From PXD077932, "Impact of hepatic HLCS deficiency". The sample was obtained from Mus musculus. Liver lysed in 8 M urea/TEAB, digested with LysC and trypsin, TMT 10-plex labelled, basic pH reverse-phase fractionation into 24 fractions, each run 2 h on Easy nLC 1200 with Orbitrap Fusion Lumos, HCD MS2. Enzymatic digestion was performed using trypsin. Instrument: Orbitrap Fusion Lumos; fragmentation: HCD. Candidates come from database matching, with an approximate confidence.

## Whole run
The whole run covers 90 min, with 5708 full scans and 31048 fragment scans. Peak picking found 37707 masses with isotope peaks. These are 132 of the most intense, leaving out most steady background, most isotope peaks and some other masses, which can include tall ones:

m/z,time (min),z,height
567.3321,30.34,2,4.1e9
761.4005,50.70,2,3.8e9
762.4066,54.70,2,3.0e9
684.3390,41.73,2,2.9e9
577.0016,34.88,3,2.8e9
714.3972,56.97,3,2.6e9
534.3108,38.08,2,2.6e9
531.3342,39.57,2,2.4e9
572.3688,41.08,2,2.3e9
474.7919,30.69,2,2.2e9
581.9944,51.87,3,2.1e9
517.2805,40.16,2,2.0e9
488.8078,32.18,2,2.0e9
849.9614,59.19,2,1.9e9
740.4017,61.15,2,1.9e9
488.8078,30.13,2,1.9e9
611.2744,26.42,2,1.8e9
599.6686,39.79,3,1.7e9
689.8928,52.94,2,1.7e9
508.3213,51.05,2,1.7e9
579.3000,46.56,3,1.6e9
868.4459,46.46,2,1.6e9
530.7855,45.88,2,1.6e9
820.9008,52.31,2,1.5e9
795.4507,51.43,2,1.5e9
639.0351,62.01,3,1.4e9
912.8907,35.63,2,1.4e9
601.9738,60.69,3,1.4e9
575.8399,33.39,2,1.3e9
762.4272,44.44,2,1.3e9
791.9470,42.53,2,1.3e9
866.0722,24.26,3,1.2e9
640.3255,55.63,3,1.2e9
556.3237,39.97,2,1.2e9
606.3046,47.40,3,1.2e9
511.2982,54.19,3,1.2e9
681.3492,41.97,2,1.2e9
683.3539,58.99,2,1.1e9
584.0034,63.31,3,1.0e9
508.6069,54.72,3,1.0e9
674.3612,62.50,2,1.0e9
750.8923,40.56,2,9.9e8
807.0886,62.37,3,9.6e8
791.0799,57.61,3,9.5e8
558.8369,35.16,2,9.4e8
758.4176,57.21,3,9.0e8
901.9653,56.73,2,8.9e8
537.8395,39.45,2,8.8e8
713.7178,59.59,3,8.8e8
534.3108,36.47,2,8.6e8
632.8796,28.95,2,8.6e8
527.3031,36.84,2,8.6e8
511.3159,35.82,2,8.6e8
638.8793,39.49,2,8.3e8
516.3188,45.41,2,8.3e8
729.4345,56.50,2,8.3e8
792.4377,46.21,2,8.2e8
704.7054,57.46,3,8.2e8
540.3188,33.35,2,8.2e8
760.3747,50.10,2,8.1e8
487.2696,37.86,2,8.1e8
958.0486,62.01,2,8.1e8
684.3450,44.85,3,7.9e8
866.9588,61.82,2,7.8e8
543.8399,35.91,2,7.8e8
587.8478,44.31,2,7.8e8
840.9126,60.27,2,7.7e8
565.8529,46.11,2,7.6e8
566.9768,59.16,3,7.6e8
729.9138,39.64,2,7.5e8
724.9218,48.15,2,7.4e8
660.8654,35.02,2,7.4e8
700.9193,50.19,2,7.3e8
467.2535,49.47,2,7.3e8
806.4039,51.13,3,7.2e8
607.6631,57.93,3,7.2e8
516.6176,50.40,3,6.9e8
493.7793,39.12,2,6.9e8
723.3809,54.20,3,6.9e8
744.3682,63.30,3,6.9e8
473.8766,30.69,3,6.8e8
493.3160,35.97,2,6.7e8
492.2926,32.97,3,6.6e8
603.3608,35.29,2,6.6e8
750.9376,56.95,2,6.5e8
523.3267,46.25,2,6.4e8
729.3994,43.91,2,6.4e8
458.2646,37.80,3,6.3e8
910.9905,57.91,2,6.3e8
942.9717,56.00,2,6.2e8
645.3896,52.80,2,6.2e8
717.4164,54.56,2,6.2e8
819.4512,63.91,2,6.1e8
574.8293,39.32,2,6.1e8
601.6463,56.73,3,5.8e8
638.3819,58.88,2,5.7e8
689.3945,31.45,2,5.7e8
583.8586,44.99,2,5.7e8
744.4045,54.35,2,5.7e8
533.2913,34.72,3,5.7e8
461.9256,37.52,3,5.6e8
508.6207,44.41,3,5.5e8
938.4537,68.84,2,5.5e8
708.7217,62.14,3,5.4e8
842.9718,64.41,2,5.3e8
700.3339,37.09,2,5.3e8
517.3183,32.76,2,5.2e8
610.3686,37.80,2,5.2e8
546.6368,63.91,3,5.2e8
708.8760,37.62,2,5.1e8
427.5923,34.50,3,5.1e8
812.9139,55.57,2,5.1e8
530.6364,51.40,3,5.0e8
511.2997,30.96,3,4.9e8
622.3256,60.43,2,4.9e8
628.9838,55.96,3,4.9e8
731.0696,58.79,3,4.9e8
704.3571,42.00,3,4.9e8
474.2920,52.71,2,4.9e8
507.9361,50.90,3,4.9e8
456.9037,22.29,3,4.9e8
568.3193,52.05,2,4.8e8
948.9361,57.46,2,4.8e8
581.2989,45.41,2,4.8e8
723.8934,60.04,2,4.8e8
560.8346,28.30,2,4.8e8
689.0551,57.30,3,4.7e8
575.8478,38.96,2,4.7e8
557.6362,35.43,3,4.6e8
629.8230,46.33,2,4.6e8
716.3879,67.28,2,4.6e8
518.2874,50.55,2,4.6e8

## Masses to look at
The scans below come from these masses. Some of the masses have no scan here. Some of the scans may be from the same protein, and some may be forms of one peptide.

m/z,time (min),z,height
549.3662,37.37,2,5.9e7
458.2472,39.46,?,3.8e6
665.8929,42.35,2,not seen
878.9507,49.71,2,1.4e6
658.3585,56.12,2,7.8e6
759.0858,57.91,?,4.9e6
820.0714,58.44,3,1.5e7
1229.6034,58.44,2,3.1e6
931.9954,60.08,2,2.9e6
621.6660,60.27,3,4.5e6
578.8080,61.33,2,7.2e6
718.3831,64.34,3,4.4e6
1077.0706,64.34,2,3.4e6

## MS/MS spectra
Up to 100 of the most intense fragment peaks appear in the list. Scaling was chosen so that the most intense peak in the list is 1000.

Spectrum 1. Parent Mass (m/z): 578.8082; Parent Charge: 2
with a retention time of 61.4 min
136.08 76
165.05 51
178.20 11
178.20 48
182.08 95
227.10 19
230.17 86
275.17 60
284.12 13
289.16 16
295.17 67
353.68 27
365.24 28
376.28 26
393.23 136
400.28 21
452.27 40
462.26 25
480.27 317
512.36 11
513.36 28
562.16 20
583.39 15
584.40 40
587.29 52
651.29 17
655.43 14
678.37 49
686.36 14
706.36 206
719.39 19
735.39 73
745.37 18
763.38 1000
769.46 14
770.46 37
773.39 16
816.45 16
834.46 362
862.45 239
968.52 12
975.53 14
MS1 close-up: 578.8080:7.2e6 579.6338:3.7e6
Peak annotations:
mz,ion
182.08,y(1)
295.17,y(2)
393.23,b(1)
480.27,b(2)
706.36,b(4)
763.38,b(5)
862.45,b(6)
975.53,b(7)
462.26,b(2)-H2O
745.37,b(5)-H2O
365.24,a(1)
452.27,a(2)
678.37,a(4)
735.39,a(5)
834.46,a(6)
227.10,internal-PE
284.12,internal-PEG
136.08,Y immonium
230.17,whole tag
Sequences that fit:
- [TMT6plex]-YSPEGVLY (confidence 0.99)
Protein: Aldehyde oxidase 3 (Aox3, G3X982) (or a close relative)

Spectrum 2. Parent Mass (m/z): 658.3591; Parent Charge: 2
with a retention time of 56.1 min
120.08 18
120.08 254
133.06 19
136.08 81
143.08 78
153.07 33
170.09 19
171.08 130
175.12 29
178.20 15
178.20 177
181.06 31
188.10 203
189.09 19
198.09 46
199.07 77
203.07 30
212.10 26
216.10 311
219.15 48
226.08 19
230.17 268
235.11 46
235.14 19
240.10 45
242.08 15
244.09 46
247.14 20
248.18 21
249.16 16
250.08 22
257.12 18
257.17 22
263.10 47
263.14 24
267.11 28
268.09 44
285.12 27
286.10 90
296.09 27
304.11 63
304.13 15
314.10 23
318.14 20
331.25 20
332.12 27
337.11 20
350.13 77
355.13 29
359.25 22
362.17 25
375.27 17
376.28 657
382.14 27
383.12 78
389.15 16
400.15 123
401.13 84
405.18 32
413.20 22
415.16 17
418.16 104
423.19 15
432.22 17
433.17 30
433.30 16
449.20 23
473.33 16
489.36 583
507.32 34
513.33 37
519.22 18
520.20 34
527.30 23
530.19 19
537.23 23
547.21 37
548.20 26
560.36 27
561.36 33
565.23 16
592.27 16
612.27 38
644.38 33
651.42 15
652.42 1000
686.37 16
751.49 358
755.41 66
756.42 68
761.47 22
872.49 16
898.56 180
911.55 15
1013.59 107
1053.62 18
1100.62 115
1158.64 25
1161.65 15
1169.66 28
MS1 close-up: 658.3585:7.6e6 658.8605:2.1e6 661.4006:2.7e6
Peak annotations:
mz,ion
376.28,y(1)
489.36,y(2)
652.42,y(3)
751.49,y(4)
898.56,y(5)
1013.59,y(6)
1100.62,y(7)
216.10,b(2)
418.16,b(4)
565.23,b(5)
359.25,y(1)-NH3
198.09,b(2)-H2O
199.07,b(2)-NH3
285.12,b(3)-H2O
286.10,b(3)-NH3
400.15,b(4)-H2O
401.13,b(4)-NH3
547.21,b(5)-H2O
548.20,b(5)-NH3
188.10,a(2)
537.23,a(5)
171.08,internal-TS-H2O
189.09,internal-TS
203.07,internal-SD
219.15,internal-FV-CO
235.11,internal-DF-CO
235.14,internal-VY-CO
247.14,internal-FV
263.10,internal-DF
263.14,internal-VY
304.11,internal-TSD
332.12,internal-SDF-H2O
350.13,internal-SDF
362.17,internal-DFV
449.20,internal-SDFV
120.08,F immonium
136.08,Y immonium
230.17,whole tag
Sequences that fit:
- NTSDFVYLK[TMT6plex] (confidence 0.99)
Protein: Disks large homolog 1 (Dlg1, Q811D0)

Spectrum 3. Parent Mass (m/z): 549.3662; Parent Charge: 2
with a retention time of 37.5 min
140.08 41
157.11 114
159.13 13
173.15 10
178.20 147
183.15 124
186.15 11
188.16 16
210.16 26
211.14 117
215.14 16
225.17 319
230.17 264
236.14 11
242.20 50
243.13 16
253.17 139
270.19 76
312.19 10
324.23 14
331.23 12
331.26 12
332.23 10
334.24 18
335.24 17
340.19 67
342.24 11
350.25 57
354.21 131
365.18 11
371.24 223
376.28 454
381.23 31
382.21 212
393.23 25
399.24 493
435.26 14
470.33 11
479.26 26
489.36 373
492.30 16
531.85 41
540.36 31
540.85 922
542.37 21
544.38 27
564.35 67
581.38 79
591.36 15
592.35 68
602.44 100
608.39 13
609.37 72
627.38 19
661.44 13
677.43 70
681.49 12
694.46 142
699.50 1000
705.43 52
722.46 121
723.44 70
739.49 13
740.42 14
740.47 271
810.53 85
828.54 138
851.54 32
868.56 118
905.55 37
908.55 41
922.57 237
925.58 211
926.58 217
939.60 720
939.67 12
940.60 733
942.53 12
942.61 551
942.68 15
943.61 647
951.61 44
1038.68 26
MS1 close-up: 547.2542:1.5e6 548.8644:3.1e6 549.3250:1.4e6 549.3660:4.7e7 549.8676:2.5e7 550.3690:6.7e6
Peak annotations:
mz,ion
376.28,y(1)
489.36,y(2)
602.44,y(3)
699.50,y(4)
350.25,y(4)++
828.54,y(5)
270.19,b(2)
399.24,b(3)
609.37,b(5)
722.46,b(6)
681.49,y(4)-H2O
810.53,y(5)-H2O
253.17,b(2)-NH3
381.23,b(3)-H2O
382.21,b(3)-NH3
479.26,b(4)-NH3
591.36,b(5)-H2O
592.35,b(5)-NH3
705.43,b(6)-NH3
242.20,a(2)
371.24,a(3)
581.38,a(5)
694.46,a(6)
540.36,parent-H2O++
540.85,parent-NH3++
183.15,internal-PI-CO
211.14,internal-PI
215.14,internal-LE-CO
243.13,internal-LE
324.23,internal-PII
340.19,internal-LEP
230.17,whole tag
Sequences that fit:
- RLEPIIK[TMT6plex] (confidence 0.98)
Protein: Aldehyde oxidase 3 (Aox3, G3X982)

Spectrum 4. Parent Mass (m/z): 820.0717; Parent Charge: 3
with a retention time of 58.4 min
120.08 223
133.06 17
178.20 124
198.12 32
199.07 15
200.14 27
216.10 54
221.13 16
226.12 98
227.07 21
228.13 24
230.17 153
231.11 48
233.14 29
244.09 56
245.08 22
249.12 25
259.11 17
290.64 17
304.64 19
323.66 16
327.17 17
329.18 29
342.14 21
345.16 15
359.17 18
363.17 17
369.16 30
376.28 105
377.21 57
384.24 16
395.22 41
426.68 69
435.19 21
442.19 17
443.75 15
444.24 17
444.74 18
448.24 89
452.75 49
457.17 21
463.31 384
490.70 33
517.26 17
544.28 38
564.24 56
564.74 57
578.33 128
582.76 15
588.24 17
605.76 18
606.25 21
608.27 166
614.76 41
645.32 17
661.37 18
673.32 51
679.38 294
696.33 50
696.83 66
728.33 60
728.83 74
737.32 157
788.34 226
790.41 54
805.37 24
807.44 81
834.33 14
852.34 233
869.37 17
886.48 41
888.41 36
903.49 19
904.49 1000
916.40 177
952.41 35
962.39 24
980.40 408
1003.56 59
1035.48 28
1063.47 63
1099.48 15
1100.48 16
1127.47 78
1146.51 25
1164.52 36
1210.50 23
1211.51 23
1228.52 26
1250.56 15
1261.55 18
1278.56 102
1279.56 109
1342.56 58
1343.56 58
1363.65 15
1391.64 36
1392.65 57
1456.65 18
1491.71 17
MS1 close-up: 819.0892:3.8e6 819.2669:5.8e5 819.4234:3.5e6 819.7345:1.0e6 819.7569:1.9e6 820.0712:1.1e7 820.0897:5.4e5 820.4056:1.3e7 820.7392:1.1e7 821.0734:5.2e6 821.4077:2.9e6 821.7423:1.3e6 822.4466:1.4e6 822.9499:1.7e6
Peak annotations:
mz,ion
376.28,y(1)
463.31,y(2)
578.33,y(3)
679.38,y(4)
807.44,y(5)
904.49,y(6)
452.75,y(6)++
1003.56,y(7)
377.21,b(1)
448.24,b(2)
608.27,b(3)
737.32,b(4)
852.34,b(5)
980.40,b(6)
1127.47,b(7)
1228.52,b(8)
1342.56,b(9)
661.37,y(4)-H2O
790.41,y(5)-NH3
395.22,y(5)-H2O++
886.48,y(6)-H2O
443.75,y(6)-H2O++
444.24,y(6)-NH3++
384.24,b(2)-CH4SO
544.28,b(3)-CH4SO
673.32,b(4)-CH4SO
788.34,b(5)-CH4SO
834.33,b(5)-H2O
916.40,b(6)-CH4SO
962.39,b(6)-H2O
1063.47,b(7)-CH4SO
1164.52,b(8)-CH4SO
1210.50,b(8)-H2O
1278.56,b(9)-CH4SO
1391.64,b(10)-CH4SO
952.41,a(6)
1099.48,a(7)
198.12,internal-PQ-CO
200.14,internal-NL-CO
216.10,internal-TN
221.13,internal-FT-CO
226.12,internal-PQ
227.07,internal-ED-H2O
228.13,internal-NL
231.11,internal-FT-H2O
244.09,internal-DQ
245.08,internal-ED
249.12,internal-FT
327.17,internal-PQT
329.18,internal-TNL
345.16,internal-FTN-H2O
363.17,internal-FTN
442.19,internal-PQTD
120.08,F immonium
230.17,whole tag
444.74,y(6)-NH3++ isotope
1100.48,a(7) isotope
1211.51,b(8)-H2O isotope
1279.56,b(9)-CH4SO isotope
1343.56,b(9) isotope
1392.65,b(10)-CH4SO isotope
Sequences that fit:
- [TMT6plex]-M[Oxidation]AC[Carbamidomethyl]EDQFTNLVPQTDSK[TMT6plex] (confidence 0.99)
Protein: Aldehyde oxidase 3 (Aox3, G3X982)

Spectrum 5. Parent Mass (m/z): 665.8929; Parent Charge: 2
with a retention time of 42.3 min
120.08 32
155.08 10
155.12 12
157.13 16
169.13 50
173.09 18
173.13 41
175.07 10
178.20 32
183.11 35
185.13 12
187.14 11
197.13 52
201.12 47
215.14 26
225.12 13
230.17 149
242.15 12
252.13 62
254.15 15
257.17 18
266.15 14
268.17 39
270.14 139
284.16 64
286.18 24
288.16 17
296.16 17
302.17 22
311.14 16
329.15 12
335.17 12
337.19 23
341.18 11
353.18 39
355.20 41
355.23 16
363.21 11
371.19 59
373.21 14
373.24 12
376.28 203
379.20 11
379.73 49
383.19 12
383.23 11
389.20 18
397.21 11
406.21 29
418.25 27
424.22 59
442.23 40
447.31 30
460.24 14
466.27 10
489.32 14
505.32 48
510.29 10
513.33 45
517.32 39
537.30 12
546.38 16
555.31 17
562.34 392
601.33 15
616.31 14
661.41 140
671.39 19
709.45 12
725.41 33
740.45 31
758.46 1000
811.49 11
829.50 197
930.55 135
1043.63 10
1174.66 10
Peak annotations:
mz,ion
376.28,y(1)
505.32,y(2)
562.34,y(3)
661.41,y(4)
758.46,y(5)
379.73,y(5)++
829.50,y(6)
930.55,y(7)
1043.63,y(8)
201.12,b(2)
288.16,b(3)
740.45,y(5)-H2O
811.49,y(6)-H2O
183.11,b(2)-H2O
270.14,b(3)-H2O
383.23,b(4)-H2O
555.31,b(6)-H2O
173.13,a(2)
155.08,internal-TA-H2O
169.13,internal-PV-CO
173.09,internal-TA
175.07,internal-SS
187.14,internal-LT-CO
197.13,internal-PV
215.14,internal-LT
254.15,internal-PVG
268.17,internal-APV
284.16,internal-SLT-H2O
286.18,internal-LTA
302.17,internal-SLT
373.21,internal-SLTA
383.19,internal-PVGE
389.20,internal-SSLT
230.17,whole tag
Sequences that fit:
- LSSLTAPVGEK[TMT6plex] (confidence 0.99)
Protein: Trafficking protein particle complex subunit 12 (Trappc12, Q8K2L8)

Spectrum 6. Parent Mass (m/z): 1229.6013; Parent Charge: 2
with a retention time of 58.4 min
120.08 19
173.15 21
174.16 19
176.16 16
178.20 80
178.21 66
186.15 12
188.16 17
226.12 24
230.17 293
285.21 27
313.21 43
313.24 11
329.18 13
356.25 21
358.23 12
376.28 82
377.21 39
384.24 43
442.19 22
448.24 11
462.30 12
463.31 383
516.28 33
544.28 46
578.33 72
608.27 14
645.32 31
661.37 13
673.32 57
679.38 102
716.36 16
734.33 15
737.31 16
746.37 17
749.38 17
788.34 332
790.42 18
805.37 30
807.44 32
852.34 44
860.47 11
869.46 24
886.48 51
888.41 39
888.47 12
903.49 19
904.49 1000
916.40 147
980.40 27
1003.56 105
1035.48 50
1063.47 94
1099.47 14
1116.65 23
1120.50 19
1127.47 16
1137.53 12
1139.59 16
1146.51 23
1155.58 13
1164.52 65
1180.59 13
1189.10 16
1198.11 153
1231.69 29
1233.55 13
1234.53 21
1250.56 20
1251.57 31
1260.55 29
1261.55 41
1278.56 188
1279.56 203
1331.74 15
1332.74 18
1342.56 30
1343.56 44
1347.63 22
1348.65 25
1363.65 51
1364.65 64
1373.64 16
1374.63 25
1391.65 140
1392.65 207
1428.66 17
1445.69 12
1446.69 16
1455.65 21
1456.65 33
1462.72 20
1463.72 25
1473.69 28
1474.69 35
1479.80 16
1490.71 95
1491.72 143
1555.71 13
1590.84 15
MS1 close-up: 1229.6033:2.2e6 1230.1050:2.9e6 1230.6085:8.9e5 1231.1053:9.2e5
Same neutral mass as scan 4, in a different charge state and at about the same time. Shared peaks include scan 4's b(9), y(1), y(2), y(3), y(4), y(5), y(6) and y(7).
Peak annotations:
mz,ion
376.28,y(1)
463.31,y(2)
578.33,y(3)
679.38,y(4)
807.44,y(5)
904.49,y(6)
1003.56,y(7)
1116.65,y(8)
1331.74,y(10)
377.21,b(1)
448.24,b(2)
608.27,b(3)
737.31,b(4)
852.34,b(5)
980.40,b(6)
1127.47,b(7)
1342.56,b(9)
1455.65,b(10)
661.37,y(4)-H2O
790.42,y(5)-NH3
886.48,y(6)-H2O
384.24,b(2)-CH4SO
544.28,b(3)-CH4SO
673.32,b(4)-CH4SO
788.34,b(5)-CH4SO
916.40,b(6)-CH4SO
1063.47,b(7)-CH4SO
1164.52,b(8)-CH4SO
1278.56,b(9)-CH4SO
1391.65,b(10)-CH4SO
1490.71,b(11)-CH4SO
1099.47,a(7)
329.18,internal-TNL
442.19,internal-PQTD
120.08,F immonium
230.17,whole tag
1279.56,b(9)-CH4SO isotope
1332.74,y(10) isotope
1343.56,b(9) isotope
1392.65,b(10)-CH4SO isotope
1456.65,b(10) isotope
1491.72,b(11)-CH4SO isotope
Sequences that fit:
- [TMT6plex]-M[Oxidation]AC[Carbamidomethyl]EDQFTNLVPQTDSK[TMT6plex] (confidence 0.99)
Protein: Aldehyde oxidase 3 (Aox3, G3X982)

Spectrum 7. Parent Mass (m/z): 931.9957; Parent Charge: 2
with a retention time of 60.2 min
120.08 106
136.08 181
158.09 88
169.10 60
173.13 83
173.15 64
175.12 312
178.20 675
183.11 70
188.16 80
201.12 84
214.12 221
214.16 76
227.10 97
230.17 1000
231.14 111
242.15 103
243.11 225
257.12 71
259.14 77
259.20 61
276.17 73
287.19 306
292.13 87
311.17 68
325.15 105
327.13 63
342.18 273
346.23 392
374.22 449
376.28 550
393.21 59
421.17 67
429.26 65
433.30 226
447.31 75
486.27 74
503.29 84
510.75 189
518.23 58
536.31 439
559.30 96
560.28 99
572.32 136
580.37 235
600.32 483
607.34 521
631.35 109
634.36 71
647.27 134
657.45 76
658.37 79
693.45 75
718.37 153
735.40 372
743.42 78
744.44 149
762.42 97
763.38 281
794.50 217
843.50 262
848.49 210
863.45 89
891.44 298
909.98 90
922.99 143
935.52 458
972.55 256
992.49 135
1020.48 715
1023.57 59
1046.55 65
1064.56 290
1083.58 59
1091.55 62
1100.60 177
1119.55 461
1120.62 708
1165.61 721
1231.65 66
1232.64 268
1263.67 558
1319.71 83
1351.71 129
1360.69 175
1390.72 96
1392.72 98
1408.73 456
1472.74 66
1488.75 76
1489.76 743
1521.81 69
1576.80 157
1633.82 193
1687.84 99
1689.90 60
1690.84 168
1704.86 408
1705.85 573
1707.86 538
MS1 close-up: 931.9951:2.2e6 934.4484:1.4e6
Peak annotations:
mz,ion
175.12,y(1)
276.17,y(2)
503.29,y(4)
631.35,y(5)
744.44,y(6)
843.50,y(7)
972.55,y(8)
1100.60,y(9)
1263.67,y(10)
1392.72,y(11)
1489.76,y(12)
1576.80,y(13)
287.19,b(1)
374.22,b(2)
600.32,b(4)
763.38,b(5)
891.44,b(6)
1020.48,b(7)
1119.55,b(8)
1232.64,b(9)
1360.69,b(10)
1488.75,b(11)
158.09,y(1)-NH3
259.14,y(2)-NH3
486.27,y(4)-NH3
1083.58,y(9)-NH3
1472.74,y(12)-NH3
259.20,a(1)
346.23,a(2)
572.32,a(4)
863.45,a(6)
992.49,a(7)
1091.55,a(8)
922.99,parent-H2O++
421.17,internal-EYQ
518.23,internal-PEYQ
647.27,internal-PEYQE
136.08,Y immonium
230.17,whole tag
Sequences that fit:
- [TMT6plex]-GSPEYQEVLQQVTR (confidence 0.99)
Protein: Arylsulfatase G (Arsg, Q3TYD4)

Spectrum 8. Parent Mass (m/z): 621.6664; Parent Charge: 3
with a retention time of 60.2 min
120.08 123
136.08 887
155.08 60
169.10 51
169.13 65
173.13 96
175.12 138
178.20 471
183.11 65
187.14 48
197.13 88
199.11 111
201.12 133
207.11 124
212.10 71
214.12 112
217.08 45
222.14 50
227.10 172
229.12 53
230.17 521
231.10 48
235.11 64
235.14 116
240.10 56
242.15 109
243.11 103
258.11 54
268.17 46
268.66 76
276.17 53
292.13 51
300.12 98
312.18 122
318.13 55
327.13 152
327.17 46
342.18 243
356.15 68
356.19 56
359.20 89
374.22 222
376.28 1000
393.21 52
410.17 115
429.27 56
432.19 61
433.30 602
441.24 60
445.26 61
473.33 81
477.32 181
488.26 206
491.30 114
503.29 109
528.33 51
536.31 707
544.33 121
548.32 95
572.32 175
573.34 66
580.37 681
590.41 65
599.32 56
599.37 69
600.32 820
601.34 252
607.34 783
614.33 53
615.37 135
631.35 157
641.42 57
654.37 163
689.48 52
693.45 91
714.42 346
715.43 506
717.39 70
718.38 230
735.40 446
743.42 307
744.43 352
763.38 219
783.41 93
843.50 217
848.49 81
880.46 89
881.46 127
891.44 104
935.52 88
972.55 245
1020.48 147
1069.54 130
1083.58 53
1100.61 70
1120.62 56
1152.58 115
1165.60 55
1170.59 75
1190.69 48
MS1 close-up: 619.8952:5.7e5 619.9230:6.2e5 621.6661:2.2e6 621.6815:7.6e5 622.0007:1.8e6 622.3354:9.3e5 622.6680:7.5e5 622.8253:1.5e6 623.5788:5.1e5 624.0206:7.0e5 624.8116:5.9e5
The same neutral mass as scan 7, at another charge and at about the same time. Shared peaks include that scan's y(1), y(2), y(4), y(5), y(6), y(7), y(8) and y(9).
Peak annotations:
mz,ion
175.12,y(1)
276.17,y(2)
503.29,y(4)
631.35,y(5)
744.43,y(6)
843.50,y(7)
972.55,y(8)
1100.61,y(9)
374.22,b(2)
600.32,b(4)
763.38,b(5)
891.44,b(6)
1020.48,b(7)
614.33,y(5)-NH3
1083.58,y(9)-NH3
572.32,a(4)
356.19,internal-QQV
136.08,Y immonium
230.17,whole tag
Sequences that fit:
- [TMT6plex]-GSPEYQEVLQQVTR (confidence 0.99)
Protein: Arylsulfatase G (Arsg, Q3TYD4)

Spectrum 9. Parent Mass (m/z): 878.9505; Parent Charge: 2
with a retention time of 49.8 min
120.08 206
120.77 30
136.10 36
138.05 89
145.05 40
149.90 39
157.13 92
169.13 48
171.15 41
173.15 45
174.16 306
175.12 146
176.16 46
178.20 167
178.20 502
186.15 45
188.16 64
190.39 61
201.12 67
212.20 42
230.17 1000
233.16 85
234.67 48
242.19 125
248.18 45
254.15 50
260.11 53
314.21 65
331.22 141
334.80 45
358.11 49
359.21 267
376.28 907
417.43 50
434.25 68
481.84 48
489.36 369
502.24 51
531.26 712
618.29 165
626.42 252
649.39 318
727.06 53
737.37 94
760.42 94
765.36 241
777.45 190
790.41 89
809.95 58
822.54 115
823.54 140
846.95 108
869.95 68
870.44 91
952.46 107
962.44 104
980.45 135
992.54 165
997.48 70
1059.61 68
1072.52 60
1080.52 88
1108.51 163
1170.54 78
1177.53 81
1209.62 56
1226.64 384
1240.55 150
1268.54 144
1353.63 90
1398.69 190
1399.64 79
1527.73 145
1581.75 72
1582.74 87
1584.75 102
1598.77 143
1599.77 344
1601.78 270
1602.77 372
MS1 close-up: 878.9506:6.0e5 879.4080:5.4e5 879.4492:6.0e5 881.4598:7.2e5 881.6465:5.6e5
Peak annotations:
mz,ion
376.28,y(1)
489.36,y(2)
649.39,y(3)
777.45,y(4)
992.54,y(6)
1226.64,y(8)
1398.69,y(10)
359.21,b(1)
531.26,b(3)
618.29,b(4)
765.36,b(5)
980.45,b(7)
1108.51,b(8)
1268.54,b(9)
760.42,y(4)-NH3
1209.62,y(8)-NH3
962.44,b(7)-H2O
331.22,a(1)
737.37,a(5)
952.46,a(7)
1080.52,a(8)
1240.55,a(9)
869.95,parent-H2O++
870.44,parent-NH3++
120.08,F immonium
230.17,whole tag
Sequences that fit:
- [TMT6plex]-EGDSFNTQC[Carbamidomethyl]LK[TMT6plex] (confidence 0.99)
Protein: Trafficking protein particle complex subunit 12 (Trappc12, Q8K2L8)

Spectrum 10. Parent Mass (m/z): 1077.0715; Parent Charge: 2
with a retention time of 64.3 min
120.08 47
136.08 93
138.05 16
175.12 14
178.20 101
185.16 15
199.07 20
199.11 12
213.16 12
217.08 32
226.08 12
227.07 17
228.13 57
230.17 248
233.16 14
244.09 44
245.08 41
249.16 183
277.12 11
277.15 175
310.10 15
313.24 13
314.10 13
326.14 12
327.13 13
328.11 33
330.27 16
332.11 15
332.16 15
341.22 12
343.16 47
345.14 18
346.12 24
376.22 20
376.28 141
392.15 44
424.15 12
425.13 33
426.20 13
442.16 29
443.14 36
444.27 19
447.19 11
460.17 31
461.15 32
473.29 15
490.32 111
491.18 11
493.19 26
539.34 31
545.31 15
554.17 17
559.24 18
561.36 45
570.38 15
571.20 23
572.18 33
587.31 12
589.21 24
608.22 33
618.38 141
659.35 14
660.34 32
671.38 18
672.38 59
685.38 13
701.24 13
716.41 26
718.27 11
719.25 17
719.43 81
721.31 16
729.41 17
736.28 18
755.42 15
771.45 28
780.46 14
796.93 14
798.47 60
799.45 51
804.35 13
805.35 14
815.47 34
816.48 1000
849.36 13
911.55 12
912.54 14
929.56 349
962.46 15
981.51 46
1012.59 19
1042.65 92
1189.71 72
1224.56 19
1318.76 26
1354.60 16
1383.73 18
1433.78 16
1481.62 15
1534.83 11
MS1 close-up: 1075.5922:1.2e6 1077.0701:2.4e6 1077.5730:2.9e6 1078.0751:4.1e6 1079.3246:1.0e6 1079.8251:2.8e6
Peak annotations:
mz,ion
376.28,y(1)
490.32,y(2)
561.36,y(3)
618.38,y(4)
719.43,y(5)
816.48,y(6)
929.56,y(7)
1042.65,y(8)
1189.71,y(9)
1318.76,y(10)
1433.78,y(11)
1534.83,y(12)
277.15,b(2)
376.22,b(3)
473.29,y(2)-NH3
798.47,y(6)-H2O
799.45,y(6)-NH3
911.55,y(7)-H2O
912.54,y(7)-NH3
249.16,a(2)
185.16,internal-LV-CO
199.07,internal-DT-H2O
199.11,internal-PT
213.16,internal-LV
217.08,internal-DT
227.07,internal-DE-H2O
228.13,internal-VQ
244.09,internal-QD
245.08,internal-DE
277.12,internal-EF
314.10,internal-DTD-H2O
327.13,internal-QDT-H2O
328.11,internal-TDE-H2O
332.11,internal-DTD
341.22,internal-LVQ
343.16,internal-VQD
345.14,internal-QDT
346.12,internal-TDE
392.15,internal-DEF
460.17,internal-QDTD
461.15,internal-DTDE
493.19,internal-TDEF
120.08,F immonium
136.08,Y immonium
230.17,whole tag
Sequences that fit:
- YLVQDTDEFILPTGANK[TMT6plex] (confidence 0.99)
Protein: Mitochondrial import inner membrane translocase subunit Tim23 (Timm23, Q9WTQ8)

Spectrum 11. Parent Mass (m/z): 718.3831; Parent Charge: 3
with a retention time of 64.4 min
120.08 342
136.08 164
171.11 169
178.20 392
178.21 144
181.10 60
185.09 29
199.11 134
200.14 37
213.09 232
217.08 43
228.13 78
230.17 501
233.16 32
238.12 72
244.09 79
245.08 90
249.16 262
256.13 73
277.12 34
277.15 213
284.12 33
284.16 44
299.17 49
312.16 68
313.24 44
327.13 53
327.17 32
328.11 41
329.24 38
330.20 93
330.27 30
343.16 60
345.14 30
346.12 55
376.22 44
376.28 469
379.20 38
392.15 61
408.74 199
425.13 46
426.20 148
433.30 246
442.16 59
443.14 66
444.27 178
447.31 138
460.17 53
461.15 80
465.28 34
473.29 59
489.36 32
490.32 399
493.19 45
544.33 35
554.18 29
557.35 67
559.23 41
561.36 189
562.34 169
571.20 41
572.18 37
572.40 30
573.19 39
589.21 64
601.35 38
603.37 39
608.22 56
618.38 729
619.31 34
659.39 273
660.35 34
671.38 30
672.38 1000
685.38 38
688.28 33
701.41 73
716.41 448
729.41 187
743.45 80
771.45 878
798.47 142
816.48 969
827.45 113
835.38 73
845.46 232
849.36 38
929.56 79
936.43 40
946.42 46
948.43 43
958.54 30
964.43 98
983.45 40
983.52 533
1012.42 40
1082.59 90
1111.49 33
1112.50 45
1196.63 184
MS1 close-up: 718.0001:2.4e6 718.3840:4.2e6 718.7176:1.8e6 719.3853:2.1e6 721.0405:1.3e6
The same neutral mass as scan 10, at another charge and at about the same time. Recurring here: scan 10's b(2), b(3), y(1), y(2), y(3), y(4), y(6) and y(7).
Peak annotations:
mz,ion
376.28,y(1)
490.32,y(2)
561.36,y(3)
618.38,y(4)
816.48,y(6)
408.74,y(6)++
929.56,y(7)
465.28,y(7)++
277.15,b(2)
376.22,b(3)
619.31,b(5)
835.38,b(7)
964.43,b(8)
1111.49,b(9)
473.29,y(2)-NH3
544.33,y(3)-NH3
601.35,y(4)-NH3
701.41,y(5)-H2O
798.47,y(6)-H2O
946.42,b(8)-H2O
249.16,a(2)
936.43,a(8)
238.12,internal-PTG-H2O
256.13,internal-PTG
327.13,internal-QDT-H2O
327.17,internal-PTGA
328.11,internal-TDE-H2O
343.16,internal-VQD
345.14,internal-QDT
346.12,internal-TDE
392.15,internal-DEF
460.17,internal-QDTD
461.15,internal-DTDE
493.19,internal-TDEF
120.08,F immonium
136.08,Y immonium
230.17,whole tag
1112.50,b(9) isotope
Sequences that fit:
- YLVQDTDEFILPTGANK[TMT6plex] (confidence 0.99)
Protein: Mitochondrial import inner membrane translocase subunit Tim23 (Timm23, Q9WTQ8)

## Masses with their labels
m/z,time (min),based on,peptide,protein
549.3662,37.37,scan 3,RLEPIIK[TMT6plex],Aox3
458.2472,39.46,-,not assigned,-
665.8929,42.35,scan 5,LSSLTAPVGEK[TMT6plex],Trappc12
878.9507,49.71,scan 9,[TMT6plex]-EGDSFNTQC[Carbamidomethyl]LK[TMT6plex],Trappc12
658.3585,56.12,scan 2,NTSDFVYLK[TMT6plex],Dlg1
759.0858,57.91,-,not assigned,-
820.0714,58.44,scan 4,[TMT6plex]-M[Oxidation]AC[Carbamidomethyl]EDQFTNLVPQTDSK[TMT6plex],Aox3
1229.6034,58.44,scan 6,[TMT6plex]-M[Oxidation]AC[Carbamidomethyl]EDQFTNLVPQTDSK[TMT6plex],Aox3
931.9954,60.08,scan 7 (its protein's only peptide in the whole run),[TMT6plex]-GSPEYQEVLQQVTR,Arsg (rests on one peptide)
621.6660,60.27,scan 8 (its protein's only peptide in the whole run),[TMT6plex]-GSPEYQEVLQQVTR,Arsg (rests on one peptide)
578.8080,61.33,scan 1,[TMT6plex]-YSPEGVLY,Aox3 (or a close relative)
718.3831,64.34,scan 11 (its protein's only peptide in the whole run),YLVQDTDEFILPTGANK[TMT6plex],Timm23 (rests on one peptide)
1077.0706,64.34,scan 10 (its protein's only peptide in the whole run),YLVQDTDEFILPTGANK[TMT6plex],Timm23 (rests on one peptide)

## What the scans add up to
- Scans 1, 3, 4 and 6: 3 peptides of Aldehyde oxidase 3 (Aox3, G3X982). These scans cover residues 1105-1111, 1218-1225 and 1309-1325 of its 1335 residues. 1 of the peptides could also come from a close relative.
- Scans 5 and 9: 2 peptides of Trafficking protein particle complex subunit 12 (Trappc12, Q8K2L8). These scans cover residues 298-308 and 785-795 of its 797 residues.